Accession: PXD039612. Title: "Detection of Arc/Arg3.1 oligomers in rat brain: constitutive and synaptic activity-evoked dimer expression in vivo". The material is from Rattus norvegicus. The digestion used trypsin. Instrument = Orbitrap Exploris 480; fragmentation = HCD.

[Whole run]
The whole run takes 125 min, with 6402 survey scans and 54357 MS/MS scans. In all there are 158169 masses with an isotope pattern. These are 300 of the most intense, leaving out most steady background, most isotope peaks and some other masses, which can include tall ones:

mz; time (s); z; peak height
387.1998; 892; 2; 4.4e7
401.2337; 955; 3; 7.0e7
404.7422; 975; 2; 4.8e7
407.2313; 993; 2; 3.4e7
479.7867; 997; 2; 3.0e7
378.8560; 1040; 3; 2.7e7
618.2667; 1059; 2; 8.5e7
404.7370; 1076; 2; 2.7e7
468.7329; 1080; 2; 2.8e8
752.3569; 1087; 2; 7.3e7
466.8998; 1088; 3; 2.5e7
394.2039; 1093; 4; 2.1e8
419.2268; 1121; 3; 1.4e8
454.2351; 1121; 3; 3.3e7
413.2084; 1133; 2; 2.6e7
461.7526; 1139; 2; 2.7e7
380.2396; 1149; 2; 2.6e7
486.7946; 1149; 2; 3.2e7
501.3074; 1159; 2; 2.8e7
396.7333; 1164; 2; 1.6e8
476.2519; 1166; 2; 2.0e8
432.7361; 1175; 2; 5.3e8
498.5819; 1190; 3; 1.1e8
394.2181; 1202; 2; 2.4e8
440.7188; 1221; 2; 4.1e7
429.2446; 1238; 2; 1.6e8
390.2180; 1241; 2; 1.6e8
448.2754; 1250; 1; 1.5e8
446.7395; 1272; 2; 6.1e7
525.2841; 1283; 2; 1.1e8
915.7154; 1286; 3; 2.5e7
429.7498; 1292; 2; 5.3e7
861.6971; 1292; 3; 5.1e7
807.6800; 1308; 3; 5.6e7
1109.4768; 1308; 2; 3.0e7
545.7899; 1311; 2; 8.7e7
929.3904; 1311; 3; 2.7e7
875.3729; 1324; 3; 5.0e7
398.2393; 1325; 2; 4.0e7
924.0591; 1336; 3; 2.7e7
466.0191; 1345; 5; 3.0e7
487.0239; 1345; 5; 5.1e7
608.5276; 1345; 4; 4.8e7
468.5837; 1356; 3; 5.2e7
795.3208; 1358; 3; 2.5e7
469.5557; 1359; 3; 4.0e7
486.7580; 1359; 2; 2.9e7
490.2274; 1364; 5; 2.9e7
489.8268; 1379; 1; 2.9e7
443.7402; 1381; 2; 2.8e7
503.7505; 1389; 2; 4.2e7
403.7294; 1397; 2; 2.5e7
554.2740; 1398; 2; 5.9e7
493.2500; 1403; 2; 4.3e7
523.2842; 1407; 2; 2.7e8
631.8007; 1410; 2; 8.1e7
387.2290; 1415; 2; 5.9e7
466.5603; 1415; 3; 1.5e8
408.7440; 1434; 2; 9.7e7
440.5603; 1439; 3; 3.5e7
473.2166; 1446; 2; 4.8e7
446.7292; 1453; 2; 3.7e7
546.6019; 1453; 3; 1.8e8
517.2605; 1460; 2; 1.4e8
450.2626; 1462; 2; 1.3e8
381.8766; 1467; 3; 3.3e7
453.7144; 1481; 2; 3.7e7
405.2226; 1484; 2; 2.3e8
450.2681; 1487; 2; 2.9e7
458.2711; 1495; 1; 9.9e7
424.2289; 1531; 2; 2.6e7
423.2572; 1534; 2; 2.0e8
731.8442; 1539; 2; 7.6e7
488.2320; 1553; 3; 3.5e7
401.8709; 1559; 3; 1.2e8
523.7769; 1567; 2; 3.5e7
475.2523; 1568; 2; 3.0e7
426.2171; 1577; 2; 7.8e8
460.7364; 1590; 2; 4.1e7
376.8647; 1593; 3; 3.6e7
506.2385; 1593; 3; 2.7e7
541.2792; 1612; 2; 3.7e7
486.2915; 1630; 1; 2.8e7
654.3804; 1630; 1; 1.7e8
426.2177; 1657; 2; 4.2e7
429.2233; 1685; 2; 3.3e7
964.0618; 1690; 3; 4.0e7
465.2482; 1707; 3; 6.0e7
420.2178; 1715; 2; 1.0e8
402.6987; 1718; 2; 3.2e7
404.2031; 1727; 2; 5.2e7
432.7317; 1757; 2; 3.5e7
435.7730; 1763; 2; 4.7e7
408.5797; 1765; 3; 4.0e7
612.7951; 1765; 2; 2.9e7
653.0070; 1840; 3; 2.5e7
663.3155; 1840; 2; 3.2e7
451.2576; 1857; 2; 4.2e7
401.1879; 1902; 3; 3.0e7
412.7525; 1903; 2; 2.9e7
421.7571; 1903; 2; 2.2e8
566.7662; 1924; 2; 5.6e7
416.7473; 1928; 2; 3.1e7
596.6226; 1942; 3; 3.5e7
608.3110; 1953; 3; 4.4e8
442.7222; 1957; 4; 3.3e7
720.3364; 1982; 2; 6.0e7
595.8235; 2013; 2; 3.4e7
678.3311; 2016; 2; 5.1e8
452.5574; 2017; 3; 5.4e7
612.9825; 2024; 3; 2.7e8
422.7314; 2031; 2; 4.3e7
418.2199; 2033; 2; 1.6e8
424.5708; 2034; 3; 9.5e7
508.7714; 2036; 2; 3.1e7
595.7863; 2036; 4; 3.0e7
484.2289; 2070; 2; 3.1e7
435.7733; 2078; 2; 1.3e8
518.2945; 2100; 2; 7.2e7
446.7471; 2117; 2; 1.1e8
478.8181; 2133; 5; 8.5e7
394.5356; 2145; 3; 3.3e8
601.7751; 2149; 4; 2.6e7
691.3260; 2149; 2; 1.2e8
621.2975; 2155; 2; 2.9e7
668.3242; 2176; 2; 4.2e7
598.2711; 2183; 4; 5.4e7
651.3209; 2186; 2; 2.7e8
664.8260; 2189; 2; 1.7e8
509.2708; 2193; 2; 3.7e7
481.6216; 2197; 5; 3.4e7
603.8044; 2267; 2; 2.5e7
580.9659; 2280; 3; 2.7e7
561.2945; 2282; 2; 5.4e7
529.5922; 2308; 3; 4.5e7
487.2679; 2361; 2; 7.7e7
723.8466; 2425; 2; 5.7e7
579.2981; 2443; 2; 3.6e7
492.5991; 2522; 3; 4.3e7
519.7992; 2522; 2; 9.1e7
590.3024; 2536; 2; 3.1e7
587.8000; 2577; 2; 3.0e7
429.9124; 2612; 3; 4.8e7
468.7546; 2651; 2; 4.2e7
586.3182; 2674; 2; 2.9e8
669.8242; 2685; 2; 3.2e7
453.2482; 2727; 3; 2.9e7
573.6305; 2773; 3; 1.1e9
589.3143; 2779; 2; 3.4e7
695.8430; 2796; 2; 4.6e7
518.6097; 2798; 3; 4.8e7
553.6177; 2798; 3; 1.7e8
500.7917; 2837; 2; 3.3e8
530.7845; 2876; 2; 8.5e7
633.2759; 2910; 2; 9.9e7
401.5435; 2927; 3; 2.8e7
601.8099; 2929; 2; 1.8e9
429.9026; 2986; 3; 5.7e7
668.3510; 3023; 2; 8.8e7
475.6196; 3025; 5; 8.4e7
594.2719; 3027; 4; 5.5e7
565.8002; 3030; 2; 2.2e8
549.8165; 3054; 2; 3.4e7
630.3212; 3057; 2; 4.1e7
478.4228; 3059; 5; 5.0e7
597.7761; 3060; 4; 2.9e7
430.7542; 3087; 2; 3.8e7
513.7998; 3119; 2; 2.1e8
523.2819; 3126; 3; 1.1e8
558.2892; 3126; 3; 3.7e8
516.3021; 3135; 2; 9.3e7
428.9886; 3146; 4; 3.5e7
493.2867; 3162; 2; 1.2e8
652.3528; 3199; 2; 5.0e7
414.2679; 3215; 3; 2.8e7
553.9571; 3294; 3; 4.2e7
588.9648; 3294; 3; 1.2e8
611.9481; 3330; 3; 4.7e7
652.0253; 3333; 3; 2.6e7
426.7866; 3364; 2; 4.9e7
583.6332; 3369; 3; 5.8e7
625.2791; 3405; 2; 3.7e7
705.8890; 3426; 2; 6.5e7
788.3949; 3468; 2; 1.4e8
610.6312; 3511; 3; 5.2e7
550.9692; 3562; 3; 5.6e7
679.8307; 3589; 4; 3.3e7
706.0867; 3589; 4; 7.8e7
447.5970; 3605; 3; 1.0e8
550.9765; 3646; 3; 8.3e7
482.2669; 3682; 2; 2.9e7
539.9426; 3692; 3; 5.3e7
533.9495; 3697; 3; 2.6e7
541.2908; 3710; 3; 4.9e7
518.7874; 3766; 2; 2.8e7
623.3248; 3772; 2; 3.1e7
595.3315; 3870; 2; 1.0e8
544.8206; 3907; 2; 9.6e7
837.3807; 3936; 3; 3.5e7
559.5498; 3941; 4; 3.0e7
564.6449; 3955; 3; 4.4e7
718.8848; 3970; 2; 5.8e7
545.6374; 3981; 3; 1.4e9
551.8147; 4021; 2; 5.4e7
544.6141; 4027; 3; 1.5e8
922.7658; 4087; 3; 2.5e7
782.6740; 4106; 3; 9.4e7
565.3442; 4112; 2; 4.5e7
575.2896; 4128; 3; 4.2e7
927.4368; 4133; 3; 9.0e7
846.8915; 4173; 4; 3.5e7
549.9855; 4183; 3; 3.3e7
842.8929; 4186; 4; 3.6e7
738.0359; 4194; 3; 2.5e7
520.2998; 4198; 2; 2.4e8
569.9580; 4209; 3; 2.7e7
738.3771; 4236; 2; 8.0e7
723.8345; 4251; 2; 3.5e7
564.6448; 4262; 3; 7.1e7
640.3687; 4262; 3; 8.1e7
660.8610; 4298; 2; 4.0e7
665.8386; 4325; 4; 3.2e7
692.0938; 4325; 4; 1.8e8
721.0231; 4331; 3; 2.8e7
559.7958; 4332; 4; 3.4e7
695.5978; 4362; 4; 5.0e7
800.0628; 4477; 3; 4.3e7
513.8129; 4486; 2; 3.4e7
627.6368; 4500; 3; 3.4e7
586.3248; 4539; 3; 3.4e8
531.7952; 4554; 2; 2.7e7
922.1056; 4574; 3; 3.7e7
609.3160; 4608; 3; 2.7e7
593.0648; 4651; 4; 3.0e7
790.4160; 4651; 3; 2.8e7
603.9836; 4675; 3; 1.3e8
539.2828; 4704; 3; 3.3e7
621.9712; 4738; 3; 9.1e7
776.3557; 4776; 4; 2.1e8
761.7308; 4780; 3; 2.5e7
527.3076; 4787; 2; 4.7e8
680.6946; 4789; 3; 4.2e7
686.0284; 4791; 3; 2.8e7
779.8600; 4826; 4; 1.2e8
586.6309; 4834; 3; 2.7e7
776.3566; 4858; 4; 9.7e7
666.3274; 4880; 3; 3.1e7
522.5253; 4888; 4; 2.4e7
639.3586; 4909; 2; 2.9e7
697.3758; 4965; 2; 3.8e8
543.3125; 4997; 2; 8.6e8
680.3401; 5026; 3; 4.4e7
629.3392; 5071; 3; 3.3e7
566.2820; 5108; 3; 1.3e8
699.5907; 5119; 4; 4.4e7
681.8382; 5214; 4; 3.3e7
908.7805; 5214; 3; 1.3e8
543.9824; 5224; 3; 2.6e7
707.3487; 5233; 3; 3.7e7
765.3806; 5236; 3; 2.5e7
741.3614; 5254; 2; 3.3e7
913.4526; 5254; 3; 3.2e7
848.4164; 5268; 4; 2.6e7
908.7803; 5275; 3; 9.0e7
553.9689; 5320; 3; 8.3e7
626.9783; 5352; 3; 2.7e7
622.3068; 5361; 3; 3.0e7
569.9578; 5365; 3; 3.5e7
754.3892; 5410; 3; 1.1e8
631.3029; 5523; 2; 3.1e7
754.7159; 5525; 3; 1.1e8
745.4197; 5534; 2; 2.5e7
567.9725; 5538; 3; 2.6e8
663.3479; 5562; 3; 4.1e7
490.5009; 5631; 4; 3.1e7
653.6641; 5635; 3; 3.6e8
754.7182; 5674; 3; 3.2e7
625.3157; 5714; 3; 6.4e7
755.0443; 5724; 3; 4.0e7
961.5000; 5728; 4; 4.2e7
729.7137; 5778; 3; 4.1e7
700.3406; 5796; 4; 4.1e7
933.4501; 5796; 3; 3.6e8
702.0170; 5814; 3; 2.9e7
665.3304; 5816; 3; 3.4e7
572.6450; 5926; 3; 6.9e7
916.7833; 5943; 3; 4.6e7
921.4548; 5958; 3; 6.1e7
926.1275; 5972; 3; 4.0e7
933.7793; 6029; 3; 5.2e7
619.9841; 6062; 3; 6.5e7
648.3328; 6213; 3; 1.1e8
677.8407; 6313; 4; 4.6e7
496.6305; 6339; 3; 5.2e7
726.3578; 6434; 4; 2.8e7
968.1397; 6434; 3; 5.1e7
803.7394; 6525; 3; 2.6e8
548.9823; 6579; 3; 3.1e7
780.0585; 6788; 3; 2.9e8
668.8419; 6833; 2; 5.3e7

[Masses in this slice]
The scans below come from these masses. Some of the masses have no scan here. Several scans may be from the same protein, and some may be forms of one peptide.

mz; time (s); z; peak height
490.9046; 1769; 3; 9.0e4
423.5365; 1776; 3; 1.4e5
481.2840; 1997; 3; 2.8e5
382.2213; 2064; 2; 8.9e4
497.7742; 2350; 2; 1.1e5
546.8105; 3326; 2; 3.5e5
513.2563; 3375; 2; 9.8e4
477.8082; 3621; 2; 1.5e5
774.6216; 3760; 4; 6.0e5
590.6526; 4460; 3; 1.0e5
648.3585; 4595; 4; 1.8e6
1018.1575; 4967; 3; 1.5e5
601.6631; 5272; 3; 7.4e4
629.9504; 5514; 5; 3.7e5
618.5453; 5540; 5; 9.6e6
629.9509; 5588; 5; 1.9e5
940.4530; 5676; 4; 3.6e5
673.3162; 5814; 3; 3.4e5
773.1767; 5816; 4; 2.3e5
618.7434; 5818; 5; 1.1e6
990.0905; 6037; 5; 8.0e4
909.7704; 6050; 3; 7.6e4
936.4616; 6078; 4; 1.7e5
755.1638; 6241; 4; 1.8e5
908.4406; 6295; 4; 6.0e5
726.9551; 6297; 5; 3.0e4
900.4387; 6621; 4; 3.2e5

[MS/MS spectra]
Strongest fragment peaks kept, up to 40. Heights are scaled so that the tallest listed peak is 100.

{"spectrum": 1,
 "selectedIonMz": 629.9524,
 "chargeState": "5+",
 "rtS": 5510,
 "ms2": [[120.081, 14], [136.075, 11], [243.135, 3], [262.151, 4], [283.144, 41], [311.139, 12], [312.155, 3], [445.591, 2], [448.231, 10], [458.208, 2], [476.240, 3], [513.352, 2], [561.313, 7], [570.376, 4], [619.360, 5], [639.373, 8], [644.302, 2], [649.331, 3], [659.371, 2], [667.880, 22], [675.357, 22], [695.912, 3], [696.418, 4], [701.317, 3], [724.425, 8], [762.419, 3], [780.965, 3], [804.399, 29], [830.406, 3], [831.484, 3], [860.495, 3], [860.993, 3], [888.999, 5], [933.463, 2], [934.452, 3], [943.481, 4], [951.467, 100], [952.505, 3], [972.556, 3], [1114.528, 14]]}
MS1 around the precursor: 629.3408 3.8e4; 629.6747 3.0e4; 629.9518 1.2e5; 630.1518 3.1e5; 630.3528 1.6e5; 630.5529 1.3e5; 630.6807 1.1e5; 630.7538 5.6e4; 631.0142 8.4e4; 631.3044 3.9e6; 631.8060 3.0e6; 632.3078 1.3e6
Peptide matches:
#1 KEGNASGVSLLEALDTILPPTRPTDK(cam)PLR, speculative
#2 KEGNASGVSLLEALDTILPPTRPTD(cam)KPLR, speculative
Explained peaks for the first candidate: 445.591 (y11+++), 570.376 (y4), 619.360 (y10++), 644.302 (b7), 659.371 (y11-NH3++), 667.880 (y11++), 724.425 (y12++), 780.965 (y13++), 830.406 (b9), 831.484 (y14++), 888.999 (y15++), 943.481 (b10), 972.556 (y17-NH3++)

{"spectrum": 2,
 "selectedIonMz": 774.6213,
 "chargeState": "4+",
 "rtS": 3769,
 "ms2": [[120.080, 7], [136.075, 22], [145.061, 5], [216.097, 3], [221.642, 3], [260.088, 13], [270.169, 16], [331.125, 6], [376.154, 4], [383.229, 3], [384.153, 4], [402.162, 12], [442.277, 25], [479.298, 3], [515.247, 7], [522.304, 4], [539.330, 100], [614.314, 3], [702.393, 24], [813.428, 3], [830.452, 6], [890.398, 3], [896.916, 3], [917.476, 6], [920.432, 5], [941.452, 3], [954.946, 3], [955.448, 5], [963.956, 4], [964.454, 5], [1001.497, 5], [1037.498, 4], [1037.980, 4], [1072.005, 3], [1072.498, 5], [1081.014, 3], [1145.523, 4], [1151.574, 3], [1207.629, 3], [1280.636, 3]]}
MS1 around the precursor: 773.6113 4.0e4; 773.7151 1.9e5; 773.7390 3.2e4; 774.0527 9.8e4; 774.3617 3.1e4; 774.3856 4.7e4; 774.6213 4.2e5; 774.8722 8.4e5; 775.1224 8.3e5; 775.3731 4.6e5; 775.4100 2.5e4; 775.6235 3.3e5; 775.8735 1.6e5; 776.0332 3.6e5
Peptide matches: no peptide assigned

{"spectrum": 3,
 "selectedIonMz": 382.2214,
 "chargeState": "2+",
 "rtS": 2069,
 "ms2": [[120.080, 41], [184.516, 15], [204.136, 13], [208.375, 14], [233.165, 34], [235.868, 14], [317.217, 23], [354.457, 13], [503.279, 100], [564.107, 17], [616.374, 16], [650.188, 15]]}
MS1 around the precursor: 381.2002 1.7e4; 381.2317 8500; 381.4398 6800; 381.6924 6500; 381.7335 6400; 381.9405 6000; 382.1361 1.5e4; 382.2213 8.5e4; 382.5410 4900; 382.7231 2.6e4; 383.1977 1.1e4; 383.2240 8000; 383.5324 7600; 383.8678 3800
Peptide matches:
#1 FIGELGK, firm
Explained peaks: 120.080 (immonium F), 204.136 (y2), 233.165 (a2), 317.217 (y3), 503.279 (y5), 616.374 (y6)

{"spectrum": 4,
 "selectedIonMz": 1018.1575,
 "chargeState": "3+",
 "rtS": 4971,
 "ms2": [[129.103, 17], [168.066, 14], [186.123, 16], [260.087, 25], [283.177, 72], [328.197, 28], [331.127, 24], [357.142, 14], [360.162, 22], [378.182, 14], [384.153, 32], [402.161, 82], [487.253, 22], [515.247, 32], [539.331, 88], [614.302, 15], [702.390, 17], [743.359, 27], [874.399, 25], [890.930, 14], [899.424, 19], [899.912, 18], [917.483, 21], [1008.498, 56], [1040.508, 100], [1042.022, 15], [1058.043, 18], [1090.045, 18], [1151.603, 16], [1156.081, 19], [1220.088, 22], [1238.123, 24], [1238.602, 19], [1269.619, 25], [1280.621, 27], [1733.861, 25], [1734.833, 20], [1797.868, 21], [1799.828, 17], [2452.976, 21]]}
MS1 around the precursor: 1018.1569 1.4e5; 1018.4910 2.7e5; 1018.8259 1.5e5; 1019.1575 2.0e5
Peptide matches:
#1 SGDAAIVEMVPGKPM(ox)C(pam)VESFSQYPPLGR, fair
Explained peaks: 186.123 (internal GK), 260.087 (b3), 283.177 (internal PGK), 328.197 (y3-NH3), 331.127 (b4), 360.162 (internal VEM), 384.153 (b5-H2O), 402.161 (b5), 487.253 (a6), 515.247 (b6), 539.331 (y5), 614.302 (b7), 702.390 (y6), 743.359 (b8), 874.399 (b9), 899.424 (y15++), 917.483 (y8), 1040.508 (y18++), 1058.043 (y19-CH4SO++), 1090.045 (y19++), 1151.603 (y10), 1220.088 (y21++), 1238.602 (b13-NH3), 1269.619 (y22++), 1280.621 (y11)

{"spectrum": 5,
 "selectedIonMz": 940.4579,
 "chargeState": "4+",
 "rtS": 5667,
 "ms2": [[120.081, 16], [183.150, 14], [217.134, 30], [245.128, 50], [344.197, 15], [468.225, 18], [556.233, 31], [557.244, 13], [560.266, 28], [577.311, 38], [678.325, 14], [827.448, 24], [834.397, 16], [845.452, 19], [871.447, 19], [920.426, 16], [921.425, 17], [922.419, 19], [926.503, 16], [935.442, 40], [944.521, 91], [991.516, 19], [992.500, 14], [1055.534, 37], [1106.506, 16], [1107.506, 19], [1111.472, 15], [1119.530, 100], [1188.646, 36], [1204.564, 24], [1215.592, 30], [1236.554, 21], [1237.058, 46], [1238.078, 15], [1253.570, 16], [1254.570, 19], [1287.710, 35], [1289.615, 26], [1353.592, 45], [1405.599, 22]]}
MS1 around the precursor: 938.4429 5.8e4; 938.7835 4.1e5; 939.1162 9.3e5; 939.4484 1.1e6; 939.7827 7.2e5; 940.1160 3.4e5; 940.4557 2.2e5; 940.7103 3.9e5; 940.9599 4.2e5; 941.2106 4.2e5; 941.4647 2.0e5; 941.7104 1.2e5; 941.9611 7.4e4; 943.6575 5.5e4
Peptide matches:
#1 KIGYNPATVPFVPISGWHGDNM(ox)LEPSPNM(ox)PWFK, tentative
Explained peaks: 120.081 (immonium F), 217.134 (internal PF-CO), 245.128 (internal PF), 344.197 (internal VPF), 468.225 (y7++), 560.266 (y9++), 577.311 (y4), 827.448 (b8-H2O), 845.452 (b8), 871.447 (y7-CH4SO), 926.503 (b9-H2O), 935.442 (y7), 944.521 (b9), 1055.534 (y9-CH4SO), 1119.530 (y9), 1188.646 (b11), 1204.564 (y21-CH4SO++), 1236.554 (y21++), 1237.058 (y21++ isotope), 1287.710 (b12)

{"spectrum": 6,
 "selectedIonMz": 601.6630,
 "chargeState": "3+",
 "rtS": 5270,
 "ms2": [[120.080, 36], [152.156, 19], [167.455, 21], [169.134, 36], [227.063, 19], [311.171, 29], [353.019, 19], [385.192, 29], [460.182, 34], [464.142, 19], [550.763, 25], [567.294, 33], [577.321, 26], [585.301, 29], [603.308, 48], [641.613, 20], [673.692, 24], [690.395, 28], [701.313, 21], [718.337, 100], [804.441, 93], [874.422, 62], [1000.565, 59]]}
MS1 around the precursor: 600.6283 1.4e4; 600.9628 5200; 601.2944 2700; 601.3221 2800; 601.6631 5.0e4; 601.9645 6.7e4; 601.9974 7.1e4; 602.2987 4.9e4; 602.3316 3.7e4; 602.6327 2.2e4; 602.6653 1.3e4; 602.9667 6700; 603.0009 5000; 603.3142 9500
Peptide matches:
#1 PGMVVTFAPVNITTEVK, good
Explained peaks: 120.080 (immonium F), 311.171 (internal PVN), 385.192 (b4), 567.294 (b6-H2O), 577.321 (y5), 585.301 (b6), 690.395 (y6), 804.441 (y7), 1000.565 (y9)

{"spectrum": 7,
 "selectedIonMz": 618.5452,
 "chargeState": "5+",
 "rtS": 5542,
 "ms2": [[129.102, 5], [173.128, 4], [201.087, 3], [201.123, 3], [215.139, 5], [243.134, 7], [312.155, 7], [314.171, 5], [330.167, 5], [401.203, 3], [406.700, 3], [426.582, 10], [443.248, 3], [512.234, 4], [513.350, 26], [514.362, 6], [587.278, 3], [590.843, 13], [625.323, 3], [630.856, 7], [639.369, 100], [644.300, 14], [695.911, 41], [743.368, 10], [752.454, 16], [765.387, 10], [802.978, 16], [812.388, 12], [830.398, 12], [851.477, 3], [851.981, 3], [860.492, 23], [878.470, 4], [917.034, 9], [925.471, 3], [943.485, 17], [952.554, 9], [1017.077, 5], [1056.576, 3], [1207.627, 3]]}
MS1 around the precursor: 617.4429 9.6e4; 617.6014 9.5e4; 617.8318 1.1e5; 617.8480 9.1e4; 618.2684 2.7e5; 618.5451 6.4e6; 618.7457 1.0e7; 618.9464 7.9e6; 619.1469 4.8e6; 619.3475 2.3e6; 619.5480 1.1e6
Peptide matches:
#1 KEGNASGVSLLEALDTILPPTRPTDKPLR, firm
Explained peaks: 173.128 (internal SL-CO), 201.087 (internal EA), 201.123 (internal SL), 215.139 (internal TI), 243.134 (internal LE), 312.155 (internal LDT-H2O), 314.171 (internal LEA), 330.167 (internal LDT), 401.203 (internal ALDT), 406.700 (b9-H2O++), 426.582 (y11+++), 443.248 (internal SLLE), 513.350 (y4), 587.278 (b6), 590.843 (y10++), 630.856 (y11-NH3++), 639.369 (y11++), 644.300 (b7), 695.911 (y12++), 743.368 (b8), 752.454 (y13++), 802.978 (y14++), 812.388 (b9-H2O), 830.398 (b9), 851.981 (y15-NH3++), 860.492 (y15++), 917.034 (y16++), 925.471 (b10-H2O), 943.485 (b10), 952.554 (y17++), 1017.077 (y18++), 1056.576 (b11)

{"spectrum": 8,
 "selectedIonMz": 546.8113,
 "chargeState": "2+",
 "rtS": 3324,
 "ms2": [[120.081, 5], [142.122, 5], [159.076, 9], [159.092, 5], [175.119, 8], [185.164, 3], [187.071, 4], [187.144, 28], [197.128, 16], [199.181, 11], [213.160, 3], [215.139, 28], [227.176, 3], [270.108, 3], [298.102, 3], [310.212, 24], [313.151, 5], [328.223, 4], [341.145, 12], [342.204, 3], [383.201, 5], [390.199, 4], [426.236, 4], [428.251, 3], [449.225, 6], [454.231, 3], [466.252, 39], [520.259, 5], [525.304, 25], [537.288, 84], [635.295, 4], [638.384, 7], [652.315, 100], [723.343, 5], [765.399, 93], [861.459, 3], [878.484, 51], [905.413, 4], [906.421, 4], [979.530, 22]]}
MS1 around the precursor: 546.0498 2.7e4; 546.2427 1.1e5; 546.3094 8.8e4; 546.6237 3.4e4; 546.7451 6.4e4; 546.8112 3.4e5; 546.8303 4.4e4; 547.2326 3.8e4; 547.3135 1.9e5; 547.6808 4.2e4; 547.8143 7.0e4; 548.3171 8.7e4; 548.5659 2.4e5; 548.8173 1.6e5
Peptide matches:
#1 ITIIDAPGHR, firm
Explained peaks: 159.076 (internal DA-CO), 175.119 (y1), 187.071 (internal DA), 187.144 (a2), 197.128 (b2-H2O), 199.181 (internal II-CO), 215.139 (b2), 227.176 (internal II), 310.212 (b3-H2O), 328.223 (b3), 341.145 (internal DAPG), 342.204 (internal IID), 383.201 (y7++), 449.225 (y4-NH3), 466.252 (y4), 520.259 (y5-NH3), 537.288 (y5), 635.295 (y6-NH3), 652.315 (y6), 765.399 (y7), 861.459 (y8-NH3), 878.484 (y8), 979.530 (y9)

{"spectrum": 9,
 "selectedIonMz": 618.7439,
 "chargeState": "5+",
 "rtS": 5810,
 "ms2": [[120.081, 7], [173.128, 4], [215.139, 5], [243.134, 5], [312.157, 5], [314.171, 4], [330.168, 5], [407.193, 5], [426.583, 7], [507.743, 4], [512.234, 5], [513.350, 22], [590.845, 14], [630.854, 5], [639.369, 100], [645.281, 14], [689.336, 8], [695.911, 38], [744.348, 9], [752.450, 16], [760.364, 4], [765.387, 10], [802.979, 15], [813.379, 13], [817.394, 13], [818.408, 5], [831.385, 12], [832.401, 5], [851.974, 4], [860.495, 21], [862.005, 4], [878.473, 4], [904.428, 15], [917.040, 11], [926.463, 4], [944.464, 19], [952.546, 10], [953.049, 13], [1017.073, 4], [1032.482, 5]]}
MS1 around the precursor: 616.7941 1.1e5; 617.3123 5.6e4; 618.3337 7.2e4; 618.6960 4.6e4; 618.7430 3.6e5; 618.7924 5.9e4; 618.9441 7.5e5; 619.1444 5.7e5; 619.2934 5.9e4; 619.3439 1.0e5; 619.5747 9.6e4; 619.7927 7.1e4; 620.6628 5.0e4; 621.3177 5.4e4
Against scan 7, the neutral mass is about 0.99 Da heavier. Recurring here: scan 7's y11+++, y12++, y13++, y14++, y15++, y16++, y17++ and y18++. Shifted by that mass: scan 7's b7 to 645.281, b8 to 744.348, b9 to 831.385, b10 to 944.464.
Peptide matches:
#1 KEGN(deam)ASGVSLLEALDTILPPTRPTDKPLR, good
Explained peaks: 215.139 (internal TI), 243.134 (internal LE), 312.157 (internal LDT-H2O), 314.171 (internal LEA), 330.168 (internal LDT), 407.193 (b9-H2O++), 426.583 (y11+++), 513.350 (y4), 590.845 (y10++), 630.854 (y11-NH3++), 639.369 (y11++), 645.281 (b7), 695.911 (y12++), 744.348 (b8), 752.450 (y13++), 802.979 (y14++), 813.379 (b9-H2O), 831.385 (b9), 851.974 (y15-NH3++), 860.495 (y15++), 917.040 (y16++), 926.463 (b10-H2O), 944.464 (b10), 952.546 (y17++), 953.049 (y17++ isotope), 1017.073 (y18++)

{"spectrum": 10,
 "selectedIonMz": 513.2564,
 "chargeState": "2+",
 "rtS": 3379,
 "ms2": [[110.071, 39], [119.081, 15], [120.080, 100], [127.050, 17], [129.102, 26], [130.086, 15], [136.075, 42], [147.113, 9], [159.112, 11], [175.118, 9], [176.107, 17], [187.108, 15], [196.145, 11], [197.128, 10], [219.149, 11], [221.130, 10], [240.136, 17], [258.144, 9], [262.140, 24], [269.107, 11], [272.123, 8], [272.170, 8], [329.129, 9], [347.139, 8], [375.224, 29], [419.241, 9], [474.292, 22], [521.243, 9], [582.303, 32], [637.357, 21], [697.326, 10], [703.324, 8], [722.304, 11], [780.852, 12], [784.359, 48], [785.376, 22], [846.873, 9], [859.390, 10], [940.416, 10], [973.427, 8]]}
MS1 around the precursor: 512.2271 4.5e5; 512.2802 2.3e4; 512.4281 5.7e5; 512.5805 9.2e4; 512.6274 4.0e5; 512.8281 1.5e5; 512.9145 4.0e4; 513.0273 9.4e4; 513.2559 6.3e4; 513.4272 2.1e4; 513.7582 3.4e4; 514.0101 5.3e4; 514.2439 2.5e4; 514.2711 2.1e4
Peptide matches:
#1 QISDYFPR, firm
Explained peaks: 120.080 (immonium F), 136.075 (immonium Y), 175.118 (y1), 272.170 (y2), 419.241 (y3), 582.303 (y4), 697.326 (y5), 784.359 (y6)

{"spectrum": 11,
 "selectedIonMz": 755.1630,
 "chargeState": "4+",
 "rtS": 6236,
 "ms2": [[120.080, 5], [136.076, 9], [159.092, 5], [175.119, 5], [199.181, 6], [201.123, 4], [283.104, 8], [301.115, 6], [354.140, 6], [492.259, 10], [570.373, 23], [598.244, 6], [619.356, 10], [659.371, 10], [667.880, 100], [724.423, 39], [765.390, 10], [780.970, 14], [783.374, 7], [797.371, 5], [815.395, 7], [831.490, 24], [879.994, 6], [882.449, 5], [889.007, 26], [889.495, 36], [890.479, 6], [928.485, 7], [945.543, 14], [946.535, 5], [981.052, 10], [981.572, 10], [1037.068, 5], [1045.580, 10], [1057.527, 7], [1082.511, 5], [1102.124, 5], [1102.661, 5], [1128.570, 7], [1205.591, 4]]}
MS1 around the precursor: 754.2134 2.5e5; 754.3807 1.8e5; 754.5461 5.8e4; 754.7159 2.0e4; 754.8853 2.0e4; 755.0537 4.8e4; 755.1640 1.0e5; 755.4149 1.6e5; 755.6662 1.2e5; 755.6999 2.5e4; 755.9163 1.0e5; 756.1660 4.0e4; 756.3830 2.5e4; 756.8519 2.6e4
Peptide matches:
#1 EGNASGVSLLEALDTILPPTRPTDK(cam)PLR, speculative
Explained peaks: 175.119 (y1), 201.123 (internal SL), 283.104 (b3-H2O), 301.115 (b3), 354.140 (b4-H2O), 570.373 (y4), 598.244 (b7-NH3), 619.356 (y10++), 659.371 (y11-NH3++), 667.880 (y11++), 724.423 (y12++), 780.970 (y13++), 797.371 (b9-H2O), 815.395 (b9), 831.490 (y14++), 879.994 (y15-H2O++), 889.007 (y15++), 928.485 (b10), 945.543 (y16++), 981.052 (y17++), 1037.068 (y18-NH3++), 1045.580 (y18++), 1057.527 (b11), 1102.124 (y19++), 1128.570 (b12)

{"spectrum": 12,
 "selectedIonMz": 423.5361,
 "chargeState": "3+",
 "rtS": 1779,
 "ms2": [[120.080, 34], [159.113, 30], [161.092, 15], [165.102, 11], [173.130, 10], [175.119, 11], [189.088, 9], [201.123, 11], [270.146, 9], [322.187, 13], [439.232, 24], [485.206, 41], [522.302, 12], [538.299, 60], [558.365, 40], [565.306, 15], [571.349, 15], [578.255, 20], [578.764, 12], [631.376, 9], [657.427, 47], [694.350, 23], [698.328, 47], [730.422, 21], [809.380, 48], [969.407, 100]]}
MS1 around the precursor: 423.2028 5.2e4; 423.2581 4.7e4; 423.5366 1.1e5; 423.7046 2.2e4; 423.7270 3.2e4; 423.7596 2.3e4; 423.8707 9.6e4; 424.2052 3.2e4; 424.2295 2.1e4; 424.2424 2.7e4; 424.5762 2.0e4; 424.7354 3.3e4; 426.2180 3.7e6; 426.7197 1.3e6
Peptide matches:
#1 ISVC(cam)DEDKFR, firm
Explained peaks: 120.080 (immonium F), 173.130 (a2), 175.119 (y1), 201.123 (b2), 322.187 (y2), 485.206 (y7++), 565.306 (y4), 578.255 (y9++), 694.350 (y5), 809.380 (y6), 969.407 (y7)

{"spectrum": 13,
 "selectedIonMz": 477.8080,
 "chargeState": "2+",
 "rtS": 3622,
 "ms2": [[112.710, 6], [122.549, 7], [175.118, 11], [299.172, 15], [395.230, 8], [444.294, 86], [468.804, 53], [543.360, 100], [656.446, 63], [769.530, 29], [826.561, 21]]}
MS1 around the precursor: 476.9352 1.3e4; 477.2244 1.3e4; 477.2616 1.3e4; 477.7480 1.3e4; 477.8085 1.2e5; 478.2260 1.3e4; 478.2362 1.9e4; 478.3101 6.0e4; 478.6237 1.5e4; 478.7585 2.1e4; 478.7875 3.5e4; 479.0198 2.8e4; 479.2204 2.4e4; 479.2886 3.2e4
Peptide matches:
#1 QGLLVGIVR, firm
Explained peaks: 175.118 (y1), 299.172 (b3), 395.230 (b4-NH3), 444.294 (y4), 468.804 (p-H2O++), 543.360 (y5), 656.446 (y6), 769.530 (y7)

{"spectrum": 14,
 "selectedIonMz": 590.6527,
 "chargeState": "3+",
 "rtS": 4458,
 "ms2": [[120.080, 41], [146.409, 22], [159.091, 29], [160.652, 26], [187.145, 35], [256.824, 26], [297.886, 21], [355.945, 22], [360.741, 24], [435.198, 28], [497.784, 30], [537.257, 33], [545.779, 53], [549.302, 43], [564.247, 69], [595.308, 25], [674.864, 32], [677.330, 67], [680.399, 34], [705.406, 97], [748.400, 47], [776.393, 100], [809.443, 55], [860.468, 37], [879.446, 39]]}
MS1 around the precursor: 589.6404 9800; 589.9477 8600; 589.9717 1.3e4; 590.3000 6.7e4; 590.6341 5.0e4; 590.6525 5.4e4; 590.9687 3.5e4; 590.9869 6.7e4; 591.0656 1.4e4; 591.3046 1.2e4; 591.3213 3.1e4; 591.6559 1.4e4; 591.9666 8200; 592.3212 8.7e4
Peptide matches:
#1 RYDEIVK(cam)EVSAYIK, fair
Explained peaks: 435.198 (b3), 497.784 (y8++), 545.779 (b8++), 564.247 (b4), 595.308 (b9++), 677.330 (b5), 680.399 (y6), 748.400 (a6), 776.393 (b6), 809.443 (y7)

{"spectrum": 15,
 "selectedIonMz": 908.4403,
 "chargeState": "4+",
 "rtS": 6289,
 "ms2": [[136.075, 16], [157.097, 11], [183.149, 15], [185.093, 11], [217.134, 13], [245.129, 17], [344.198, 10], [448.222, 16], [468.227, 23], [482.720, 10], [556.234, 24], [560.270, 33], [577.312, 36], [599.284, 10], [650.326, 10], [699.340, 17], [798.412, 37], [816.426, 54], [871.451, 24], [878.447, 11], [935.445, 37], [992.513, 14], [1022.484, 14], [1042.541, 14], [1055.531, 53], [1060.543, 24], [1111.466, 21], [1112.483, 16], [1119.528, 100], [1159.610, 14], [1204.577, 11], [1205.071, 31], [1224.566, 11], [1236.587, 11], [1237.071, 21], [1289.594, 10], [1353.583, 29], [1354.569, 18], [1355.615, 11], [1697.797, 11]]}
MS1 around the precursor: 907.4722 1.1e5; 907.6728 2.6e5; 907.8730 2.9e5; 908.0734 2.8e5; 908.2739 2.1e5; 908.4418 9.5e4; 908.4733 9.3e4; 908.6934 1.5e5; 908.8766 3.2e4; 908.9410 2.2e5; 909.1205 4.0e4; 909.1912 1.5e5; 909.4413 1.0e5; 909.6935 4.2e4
Peptide matches:
#1 IGYNPATVPFVPISGWHGDNM(ox)LEPSPNM(ox)PWFK, good
Explained peaks: 136.075 (immonium Y), 157.097 (internal PS-CO), 185.093 (internal PS), 217.134 (internal PF-CO), 245.129 (internal PF), 344.198 (internal VPF), 448.222 (b4), 468.227 (y7++), 560.270 (y9++), 577.312 (y4), 599.284 (b6-NH3), 699.340 (b7-H2O), 798.412 (b8-H2O), 816.426 (b8), 871.451 (y7-CH4SO), 935.445 (y7), 1022.484 (y8), 1042.541 (b10-H2O), 1055.531 (y9-CH4SO), 1060.543 (b10), 1119.528 (y9), 1159.610 (b11)

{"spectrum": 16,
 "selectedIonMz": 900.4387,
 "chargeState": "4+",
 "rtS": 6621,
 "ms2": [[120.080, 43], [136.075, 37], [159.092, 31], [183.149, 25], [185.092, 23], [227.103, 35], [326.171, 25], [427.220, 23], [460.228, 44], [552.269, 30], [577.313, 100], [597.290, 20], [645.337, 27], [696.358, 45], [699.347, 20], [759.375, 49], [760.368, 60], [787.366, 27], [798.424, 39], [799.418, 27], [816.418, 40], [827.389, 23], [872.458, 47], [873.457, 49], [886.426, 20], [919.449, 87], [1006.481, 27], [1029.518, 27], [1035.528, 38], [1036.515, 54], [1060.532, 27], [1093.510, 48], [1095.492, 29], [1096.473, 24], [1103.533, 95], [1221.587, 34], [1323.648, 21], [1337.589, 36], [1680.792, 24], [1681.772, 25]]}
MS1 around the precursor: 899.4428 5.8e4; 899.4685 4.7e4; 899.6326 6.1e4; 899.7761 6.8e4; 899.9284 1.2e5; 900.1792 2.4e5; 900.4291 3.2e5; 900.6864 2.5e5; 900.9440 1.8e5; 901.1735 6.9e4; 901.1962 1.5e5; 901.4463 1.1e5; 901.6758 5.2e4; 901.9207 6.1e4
Peptide matches:
#1 IGYNPATVPFVPISGWHGDNMLEPSPNMPWFK, tentative
Explained peaks: 120.080 (immonium F), 136.075 (immonium Y), 159.092 (immonium W), 185.092 (internal PS), 227.103 (internal EP), 427.220 (internal LEPS), 460.228 (y7++), 552.269 (y9++), 577.313 (y4), 699.347 (b7-H2O), 787.366 (y13-NH3++), 816.418 (b8), 919.449 (y7), 1006.481 (y8), 1103.533 (y9)

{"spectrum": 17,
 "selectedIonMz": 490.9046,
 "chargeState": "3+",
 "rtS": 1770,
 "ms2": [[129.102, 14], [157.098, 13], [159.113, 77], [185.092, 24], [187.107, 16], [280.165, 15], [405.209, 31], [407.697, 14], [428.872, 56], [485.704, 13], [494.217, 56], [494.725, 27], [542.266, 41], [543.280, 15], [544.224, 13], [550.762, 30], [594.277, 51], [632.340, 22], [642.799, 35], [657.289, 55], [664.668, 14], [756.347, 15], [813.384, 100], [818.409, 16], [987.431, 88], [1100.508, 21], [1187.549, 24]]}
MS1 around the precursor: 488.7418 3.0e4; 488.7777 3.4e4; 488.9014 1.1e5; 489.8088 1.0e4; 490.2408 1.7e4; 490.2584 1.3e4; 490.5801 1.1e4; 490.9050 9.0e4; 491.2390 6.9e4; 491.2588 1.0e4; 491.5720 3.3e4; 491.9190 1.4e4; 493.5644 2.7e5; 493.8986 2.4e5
Peptide matches:
#1 SVPSLC(pam)GVDHTER, good
Explained peaks: 129.102 (internal GV-CO), 157.098 (internal GV), 159.113 (a2), 185.092 (internal PS), 187.107 (b2), 405.209 (y3), 428.872 (y11+++), 485.704 (y8-NH3++), 494.217 (y8++), 542.266 (y4), 550.762 (y9++), 594.277 (y10++), 642.799 (y11++), 657.289 (y5), 813.384 (y7), 987.431 (y8), 1100.508 (y9), 1187.549 (y10)

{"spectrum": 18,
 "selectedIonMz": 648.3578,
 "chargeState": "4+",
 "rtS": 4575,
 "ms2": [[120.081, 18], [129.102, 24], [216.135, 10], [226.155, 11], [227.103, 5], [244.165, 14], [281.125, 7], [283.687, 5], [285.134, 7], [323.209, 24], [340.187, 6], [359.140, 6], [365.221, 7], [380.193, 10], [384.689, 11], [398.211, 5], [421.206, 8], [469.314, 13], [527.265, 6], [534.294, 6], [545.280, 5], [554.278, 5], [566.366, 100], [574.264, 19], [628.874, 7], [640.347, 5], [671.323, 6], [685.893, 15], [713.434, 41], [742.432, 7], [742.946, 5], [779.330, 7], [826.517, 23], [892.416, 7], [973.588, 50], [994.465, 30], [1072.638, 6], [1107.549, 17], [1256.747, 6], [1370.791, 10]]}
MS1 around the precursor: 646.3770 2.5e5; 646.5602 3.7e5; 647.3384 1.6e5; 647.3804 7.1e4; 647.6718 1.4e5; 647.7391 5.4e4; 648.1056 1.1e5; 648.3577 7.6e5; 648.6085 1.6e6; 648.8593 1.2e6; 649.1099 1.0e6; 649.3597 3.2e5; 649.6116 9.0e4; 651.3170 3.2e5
Peptide matches: none found

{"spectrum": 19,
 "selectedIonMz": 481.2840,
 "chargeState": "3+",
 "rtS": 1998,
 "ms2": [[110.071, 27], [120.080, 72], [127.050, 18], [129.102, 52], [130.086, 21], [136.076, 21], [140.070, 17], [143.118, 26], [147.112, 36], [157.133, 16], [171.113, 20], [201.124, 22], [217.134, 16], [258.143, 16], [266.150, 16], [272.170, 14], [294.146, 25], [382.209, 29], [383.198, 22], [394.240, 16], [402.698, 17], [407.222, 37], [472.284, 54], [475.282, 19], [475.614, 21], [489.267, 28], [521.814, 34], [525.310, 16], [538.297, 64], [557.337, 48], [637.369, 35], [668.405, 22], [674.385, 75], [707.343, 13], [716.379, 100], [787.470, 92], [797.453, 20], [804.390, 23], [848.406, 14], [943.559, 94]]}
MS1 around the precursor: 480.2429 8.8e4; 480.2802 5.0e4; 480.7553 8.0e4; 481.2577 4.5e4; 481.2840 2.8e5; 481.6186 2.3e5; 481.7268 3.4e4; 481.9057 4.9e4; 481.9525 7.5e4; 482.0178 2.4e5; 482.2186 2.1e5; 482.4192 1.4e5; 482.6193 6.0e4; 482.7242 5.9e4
Peptide matches:
#1 QTVAVGVIK(cam)NVEK, good
Explained peaks: 129.102 (y1-H2O), 130.086 (y1-NH3), 143.118 (internal VA-CO), 147.112 (y1), 171.113 (internal VA), 201.124 (internal TV), 258.143 (y2-H2O), 382.209 (b4-H2O), 383.198 (b4-NH3), 394.240 (y6++), 472.284 (y8++), 475.282 (p-H2O+++), 475.614 (p-NH3+++), 489.267 (y4), 521.814 (y9++), 525.310 (b10-H2O++), 538.297 (b6-H2O), 557.337 (y10++), 637.369 (b7-H2O), 674.385 (y5), 787.470 (y6), 943.559 (y8)

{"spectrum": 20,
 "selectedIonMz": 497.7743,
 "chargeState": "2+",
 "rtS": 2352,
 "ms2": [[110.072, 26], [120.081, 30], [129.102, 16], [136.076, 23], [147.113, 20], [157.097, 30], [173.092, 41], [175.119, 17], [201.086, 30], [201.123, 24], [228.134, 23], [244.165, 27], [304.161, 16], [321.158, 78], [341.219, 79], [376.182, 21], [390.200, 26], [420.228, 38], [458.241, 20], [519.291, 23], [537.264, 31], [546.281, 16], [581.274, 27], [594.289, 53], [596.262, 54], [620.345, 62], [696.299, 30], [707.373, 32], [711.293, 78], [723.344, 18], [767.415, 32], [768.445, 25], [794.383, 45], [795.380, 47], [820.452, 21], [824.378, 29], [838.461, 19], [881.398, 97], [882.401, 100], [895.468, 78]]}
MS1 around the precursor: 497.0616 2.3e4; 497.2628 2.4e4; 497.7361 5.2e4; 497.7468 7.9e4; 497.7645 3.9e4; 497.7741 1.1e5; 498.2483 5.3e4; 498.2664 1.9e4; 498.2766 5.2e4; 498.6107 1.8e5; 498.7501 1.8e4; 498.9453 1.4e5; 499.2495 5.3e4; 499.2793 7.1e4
Peptide matches:
#1 VGAFTVVC(pam)K, good
Explained peaks: 120.081 (immonium F), 129.102 (a2), 147.113 (y1), 157.097 (b2), 228.134 (b3), 321.158 (y2), 420.228 (y3), 458.241 (b5-H2O), 519.291 (y4), 620.345 (y5), 767.415 (y6), 820.452 (y7-H2O), 838.461 (y7), 895.468 (y8)

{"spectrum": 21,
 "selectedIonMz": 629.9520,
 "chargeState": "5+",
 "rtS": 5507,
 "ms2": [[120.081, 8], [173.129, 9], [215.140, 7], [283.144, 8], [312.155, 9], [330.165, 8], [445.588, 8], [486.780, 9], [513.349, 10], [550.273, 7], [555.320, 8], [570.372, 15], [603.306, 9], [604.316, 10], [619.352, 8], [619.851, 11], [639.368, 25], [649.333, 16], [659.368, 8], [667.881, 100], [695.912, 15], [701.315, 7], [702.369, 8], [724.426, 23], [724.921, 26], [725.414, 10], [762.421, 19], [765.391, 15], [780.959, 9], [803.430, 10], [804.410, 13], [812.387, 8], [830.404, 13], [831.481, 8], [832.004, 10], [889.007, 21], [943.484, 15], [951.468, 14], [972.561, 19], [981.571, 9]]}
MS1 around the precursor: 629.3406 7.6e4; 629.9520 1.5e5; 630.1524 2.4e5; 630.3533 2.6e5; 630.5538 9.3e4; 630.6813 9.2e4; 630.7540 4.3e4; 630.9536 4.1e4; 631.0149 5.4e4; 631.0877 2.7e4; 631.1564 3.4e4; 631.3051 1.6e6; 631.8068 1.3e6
Peptide matches:
#1 KEGNASGVSLLEALDTILPPTRPTDK(cam)PLR, speculative
#2 KEGNASGVSLLEALDTILPPTRPTD(cam)KPLR, speculative
Explained peaks for the first candidate: 215.140 (internal TI), 312.155 (internal LDT-H2O), 330.165 (internal LDT), 445.588 (y11+++), 570.372 (y4), 619.352 (y10++), 619.851 (y10++ isotope), 659.368 (y11-NH3++), 667.881 (y11++), 724.426 (y12++), 724.921 (y12++ isotope), 780.959 (y13++), 812.387 (b9-H2O), 830.404 (b9), 831.481 (y14++), 889.007 (y15++), 943.484 (b10), 972.561 (y17-NH3++)

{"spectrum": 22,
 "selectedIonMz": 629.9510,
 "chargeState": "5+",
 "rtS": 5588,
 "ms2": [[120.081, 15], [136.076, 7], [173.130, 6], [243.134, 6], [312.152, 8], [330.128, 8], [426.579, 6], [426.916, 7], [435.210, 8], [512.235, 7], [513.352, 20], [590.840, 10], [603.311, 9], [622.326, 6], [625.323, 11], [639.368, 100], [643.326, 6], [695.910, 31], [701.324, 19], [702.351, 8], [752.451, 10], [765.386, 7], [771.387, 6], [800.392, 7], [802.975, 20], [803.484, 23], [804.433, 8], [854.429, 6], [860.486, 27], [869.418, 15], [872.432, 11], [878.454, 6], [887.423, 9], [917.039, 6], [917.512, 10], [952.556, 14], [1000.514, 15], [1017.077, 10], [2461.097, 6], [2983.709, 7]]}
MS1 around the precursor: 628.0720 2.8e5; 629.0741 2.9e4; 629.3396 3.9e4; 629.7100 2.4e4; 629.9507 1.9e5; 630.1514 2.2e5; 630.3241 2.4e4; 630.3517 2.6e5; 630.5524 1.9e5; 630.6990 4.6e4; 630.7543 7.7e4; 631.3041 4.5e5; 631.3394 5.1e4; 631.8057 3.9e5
Peptide matches:
#1 (cam)-KEGNASGVSLLEALDTILPPTRPTDKPLR, speculative
#2 K(cam)EGNASGVSLLEALDTILPPTRPTDKPLR, speculative
#3 KE(cam)GNASGVSLLEALDTILPPTRPTDKPLR, speculative
Explained peaks for the first candidate: 243.134 (internal LE), 426.579 (y11+++), 426.916 (y11+++ isotope), 435.210 (b9-H2O++), 513.352 (y4), 590.840 (y10++), 639.368 (y11++), 695.910 (y12++), 701.324 (b7), 752.451 (y13++), 771.387 (b15++), 800.392 (b8), 802.975 (y14++), 803.484 (y14++ isotope), 860.486 (y15++), 869.418 (b9-H2O), 878.454 (b17++), 887.423 (b9), 917.039 (y16++), 952.556 (y17++), 1000.514 (b10), 1017.077 (y18++)

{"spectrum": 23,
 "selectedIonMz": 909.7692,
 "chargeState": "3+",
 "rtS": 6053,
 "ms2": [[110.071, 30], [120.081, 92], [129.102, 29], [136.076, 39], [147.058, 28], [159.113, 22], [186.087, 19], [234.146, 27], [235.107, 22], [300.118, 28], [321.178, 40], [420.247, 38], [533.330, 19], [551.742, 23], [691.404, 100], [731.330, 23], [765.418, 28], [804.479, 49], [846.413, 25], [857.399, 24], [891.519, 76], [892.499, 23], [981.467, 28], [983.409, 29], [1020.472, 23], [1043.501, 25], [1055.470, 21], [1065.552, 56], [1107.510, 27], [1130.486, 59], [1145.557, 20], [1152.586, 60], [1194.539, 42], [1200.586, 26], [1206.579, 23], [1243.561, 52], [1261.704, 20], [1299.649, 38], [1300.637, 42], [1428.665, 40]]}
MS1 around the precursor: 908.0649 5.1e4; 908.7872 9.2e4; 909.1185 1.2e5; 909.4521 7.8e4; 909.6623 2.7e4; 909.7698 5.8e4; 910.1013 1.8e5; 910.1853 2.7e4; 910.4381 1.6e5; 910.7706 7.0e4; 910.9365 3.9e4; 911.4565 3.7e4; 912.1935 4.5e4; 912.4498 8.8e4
Peptide matches:
#1 SSAQLDEHDFLGQFSC(pam)SLGTIVSSK, good
Explained peaks: 110.071 (immonium H), 120.081 (immonium F), 129.102 (y1-H2O), 186.087 (internal GQ), 234.146 (y2), 235.107 (internal FS), 321.178 (y3), 420.247 (y4), 533.330 (y5), 691.404 (y7), 731.330 (b7), 804.479 (y8), 891.519 (y9), 983.409 (b9), 1065.552 (y10), 1130.486 (b10), 1152.586 (y11), 1243.561 (b11), 1299.649 (y12), 1428.665 (b13)

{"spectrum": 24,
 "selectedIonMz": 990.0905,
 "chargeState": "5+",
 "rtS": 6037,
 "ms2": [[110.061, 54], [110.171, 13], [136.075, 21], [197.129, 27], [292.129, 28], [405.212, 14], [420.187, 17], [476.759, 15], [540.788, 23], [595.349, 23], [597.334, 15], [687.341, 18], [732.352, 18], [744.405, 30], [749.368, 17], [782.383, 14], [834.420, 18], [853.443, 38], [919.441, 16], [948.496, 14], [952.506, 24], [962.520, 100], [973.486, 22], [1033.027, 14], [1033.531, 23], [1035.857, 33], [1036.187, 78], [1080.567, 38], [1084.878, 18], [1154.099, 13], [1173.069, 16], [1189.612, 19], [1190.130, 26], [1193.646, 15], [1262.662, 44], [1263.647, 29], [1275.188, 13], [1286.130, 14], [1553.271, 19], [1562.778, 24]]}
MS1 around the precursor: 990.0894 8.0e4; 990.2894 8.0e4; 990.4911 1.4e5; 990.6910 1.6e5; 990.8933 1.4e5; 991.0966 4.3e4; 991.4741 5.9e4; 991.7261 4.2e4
Peptide matches: not identified

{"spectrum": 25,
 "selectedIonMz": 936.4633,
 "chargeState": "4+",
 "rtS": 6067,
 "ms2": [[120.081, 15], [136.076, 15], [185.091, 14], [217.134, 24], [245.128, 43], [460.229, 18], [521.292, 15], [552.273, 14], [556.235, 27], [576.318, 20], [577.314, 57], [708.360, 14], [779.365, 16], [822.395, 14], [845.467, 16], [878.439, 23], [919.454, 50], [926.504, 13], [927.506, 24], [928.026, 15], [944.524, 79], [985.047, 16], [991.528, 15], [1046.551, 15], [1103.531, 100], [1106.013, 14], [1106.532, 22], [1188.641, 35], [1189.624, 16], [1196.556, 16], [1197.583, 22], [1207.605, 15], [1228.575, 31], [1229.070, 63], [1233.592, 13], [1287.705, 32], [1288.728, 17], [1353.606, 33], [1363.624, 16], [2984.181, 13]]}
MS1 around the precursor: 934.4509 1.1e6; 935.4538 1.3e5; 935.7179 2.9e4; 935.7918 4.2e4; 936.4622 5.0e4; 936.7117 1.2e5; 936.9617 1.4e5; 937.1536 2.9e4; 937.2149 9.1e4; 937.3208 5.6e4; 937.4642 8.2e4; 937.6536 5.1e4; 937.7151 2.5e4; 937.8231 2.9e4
Peptide matches:
#1 KIGYNPATVPFVPISGWHGDNM(ox)LEPSPNMPWFK, good
Explained peaks: 120.081 (immonium F), 136.076 (immonium Y), 185.091 (internal PS), 217.134 (internal PF-CO), 245.128 (internal PF), 460.229 (y7++), 521.292 (b10++), 552.273 (y9++), 576.318 (b5), 577.314 (y4), 708.360 (y5), 822.395 (y6), 845.467 (b8), 919.454 (y7), 926.504 (b9-H2O), 927.506 (b9-NH3), 944.524 (b9), 1103.531 (y9), 1188.641 (b11), 1228.575 (y21++), 1229.070 (y21++ isotope), 1287.705 (b12)

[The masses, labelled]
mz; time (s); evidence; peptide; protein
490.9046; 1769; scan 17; SVPSLC(pam)GVDHTER; Prkcg
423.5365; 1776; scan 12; ISVC(cam)DEDKFR; Doc2b
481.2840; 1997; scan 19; QTVAVGVIK(cam)NVEK; Eef1a2
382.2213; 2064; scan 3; FIGELGK; Eif4g2
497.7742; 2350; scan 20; VGAFTVVC(pam)K; Got2
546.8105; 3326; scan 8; ITIIDAPGHR; Eef1a2
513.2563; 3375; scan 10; QISDYFPR; Doc2b (or a close relative)
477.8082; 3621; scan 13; QGLLVGIVR; Doc2b
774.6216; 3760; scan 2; not assigned; -
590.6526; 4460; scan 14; RYDEIVK(cam)EVSAYIK (uncertain); Eef1a2, if the peptide is right
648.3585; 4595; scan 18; not assigned; -
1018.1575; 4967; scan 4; SGDAAIVEMVPGKPM(ox)C(pam)VESFSQYPPLGR (uncertain); Eef1a2, if the peptide is right
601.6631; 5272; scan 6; PGMVVTFAPVNITTEVK; Eef1a2
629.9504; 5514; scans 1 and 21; KEGNASGVSLLEALDTILPPTRPTDK(cam)PLR (only a guess); Eef1a2, if the peptide is right
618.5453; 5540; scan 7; KEGNASGVSLLEALDTILPPTRPTDKPLR; Eef1a2
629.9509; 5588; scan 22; (cam)-KEGNASGVSLLEALDTILPPTRPTDKPLR (only a guess); Eef1a2, if the peptide is right
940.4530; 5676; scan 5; KIGYNPATVPFVPISGWHGDNM(ox)LEPSPNM(ox)PWFK (uncertain); Eef1a2, if the peptide is right
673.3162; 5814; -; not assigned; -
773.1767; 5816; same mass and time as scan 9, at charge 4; KEGN(deam)ASGVSLLEALDTILPPTRPTDKPLR; Eef1a2
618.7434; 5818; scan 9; KEGN(deam)ASGVSLLEALDTILPPTRPTDKPLR; Eef1a2
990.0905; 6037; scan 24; not assigned; -
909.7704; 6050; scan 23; SSAQLDEHDFLGQFSC(pam)SLGTIVSSK; Cpne2
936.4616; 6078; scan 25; KIGYNPATVPFVPISGWHGDNM(ox)LEPSPNMPWFK; Eef1a2
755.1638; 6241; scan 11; EGNASGVSLLEALDTILPPTRPTDK(cam)PLR (only a guess); Eef1a2, if the peptide is right
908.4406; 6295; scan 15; IGYNPATVPFVPISGWHGDNM(ox)LEPSPNM(ox)PWFK; Eef1a2
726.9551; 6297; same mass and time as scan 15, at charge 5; IGYNPATVPFVPISGWHGDNM(ox)LEPSPNM(ox)PWFK; Eef1a2
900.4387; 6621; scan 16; IGYNPATVPFVPISGWHGDNMLEPSPNMPWFK (uncertain); Eef1a2, if the peptide is right

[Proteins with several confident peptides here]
- Scans 6, 7, 8, 9, 15, 19 and 25: 6 peptides of Elongation factor 1-alpha 2 (Eef1a2, P62632). These scans cover residues 87-96, 180-212, 219-247, 274-290 and 431-443 of its 463 residues. Scans 1, 4, 5, 11, 14, 16, 21 and 22 may belong here too.
- Scans 10, 12 and 13: 3 peptides of Double C2-like domain-containing protein beta (Doc2b, P70610). These scans cover residues 32-39, 214-223 and 281-289 of its 412 residues. 1 of the peptides could also come from a close relative.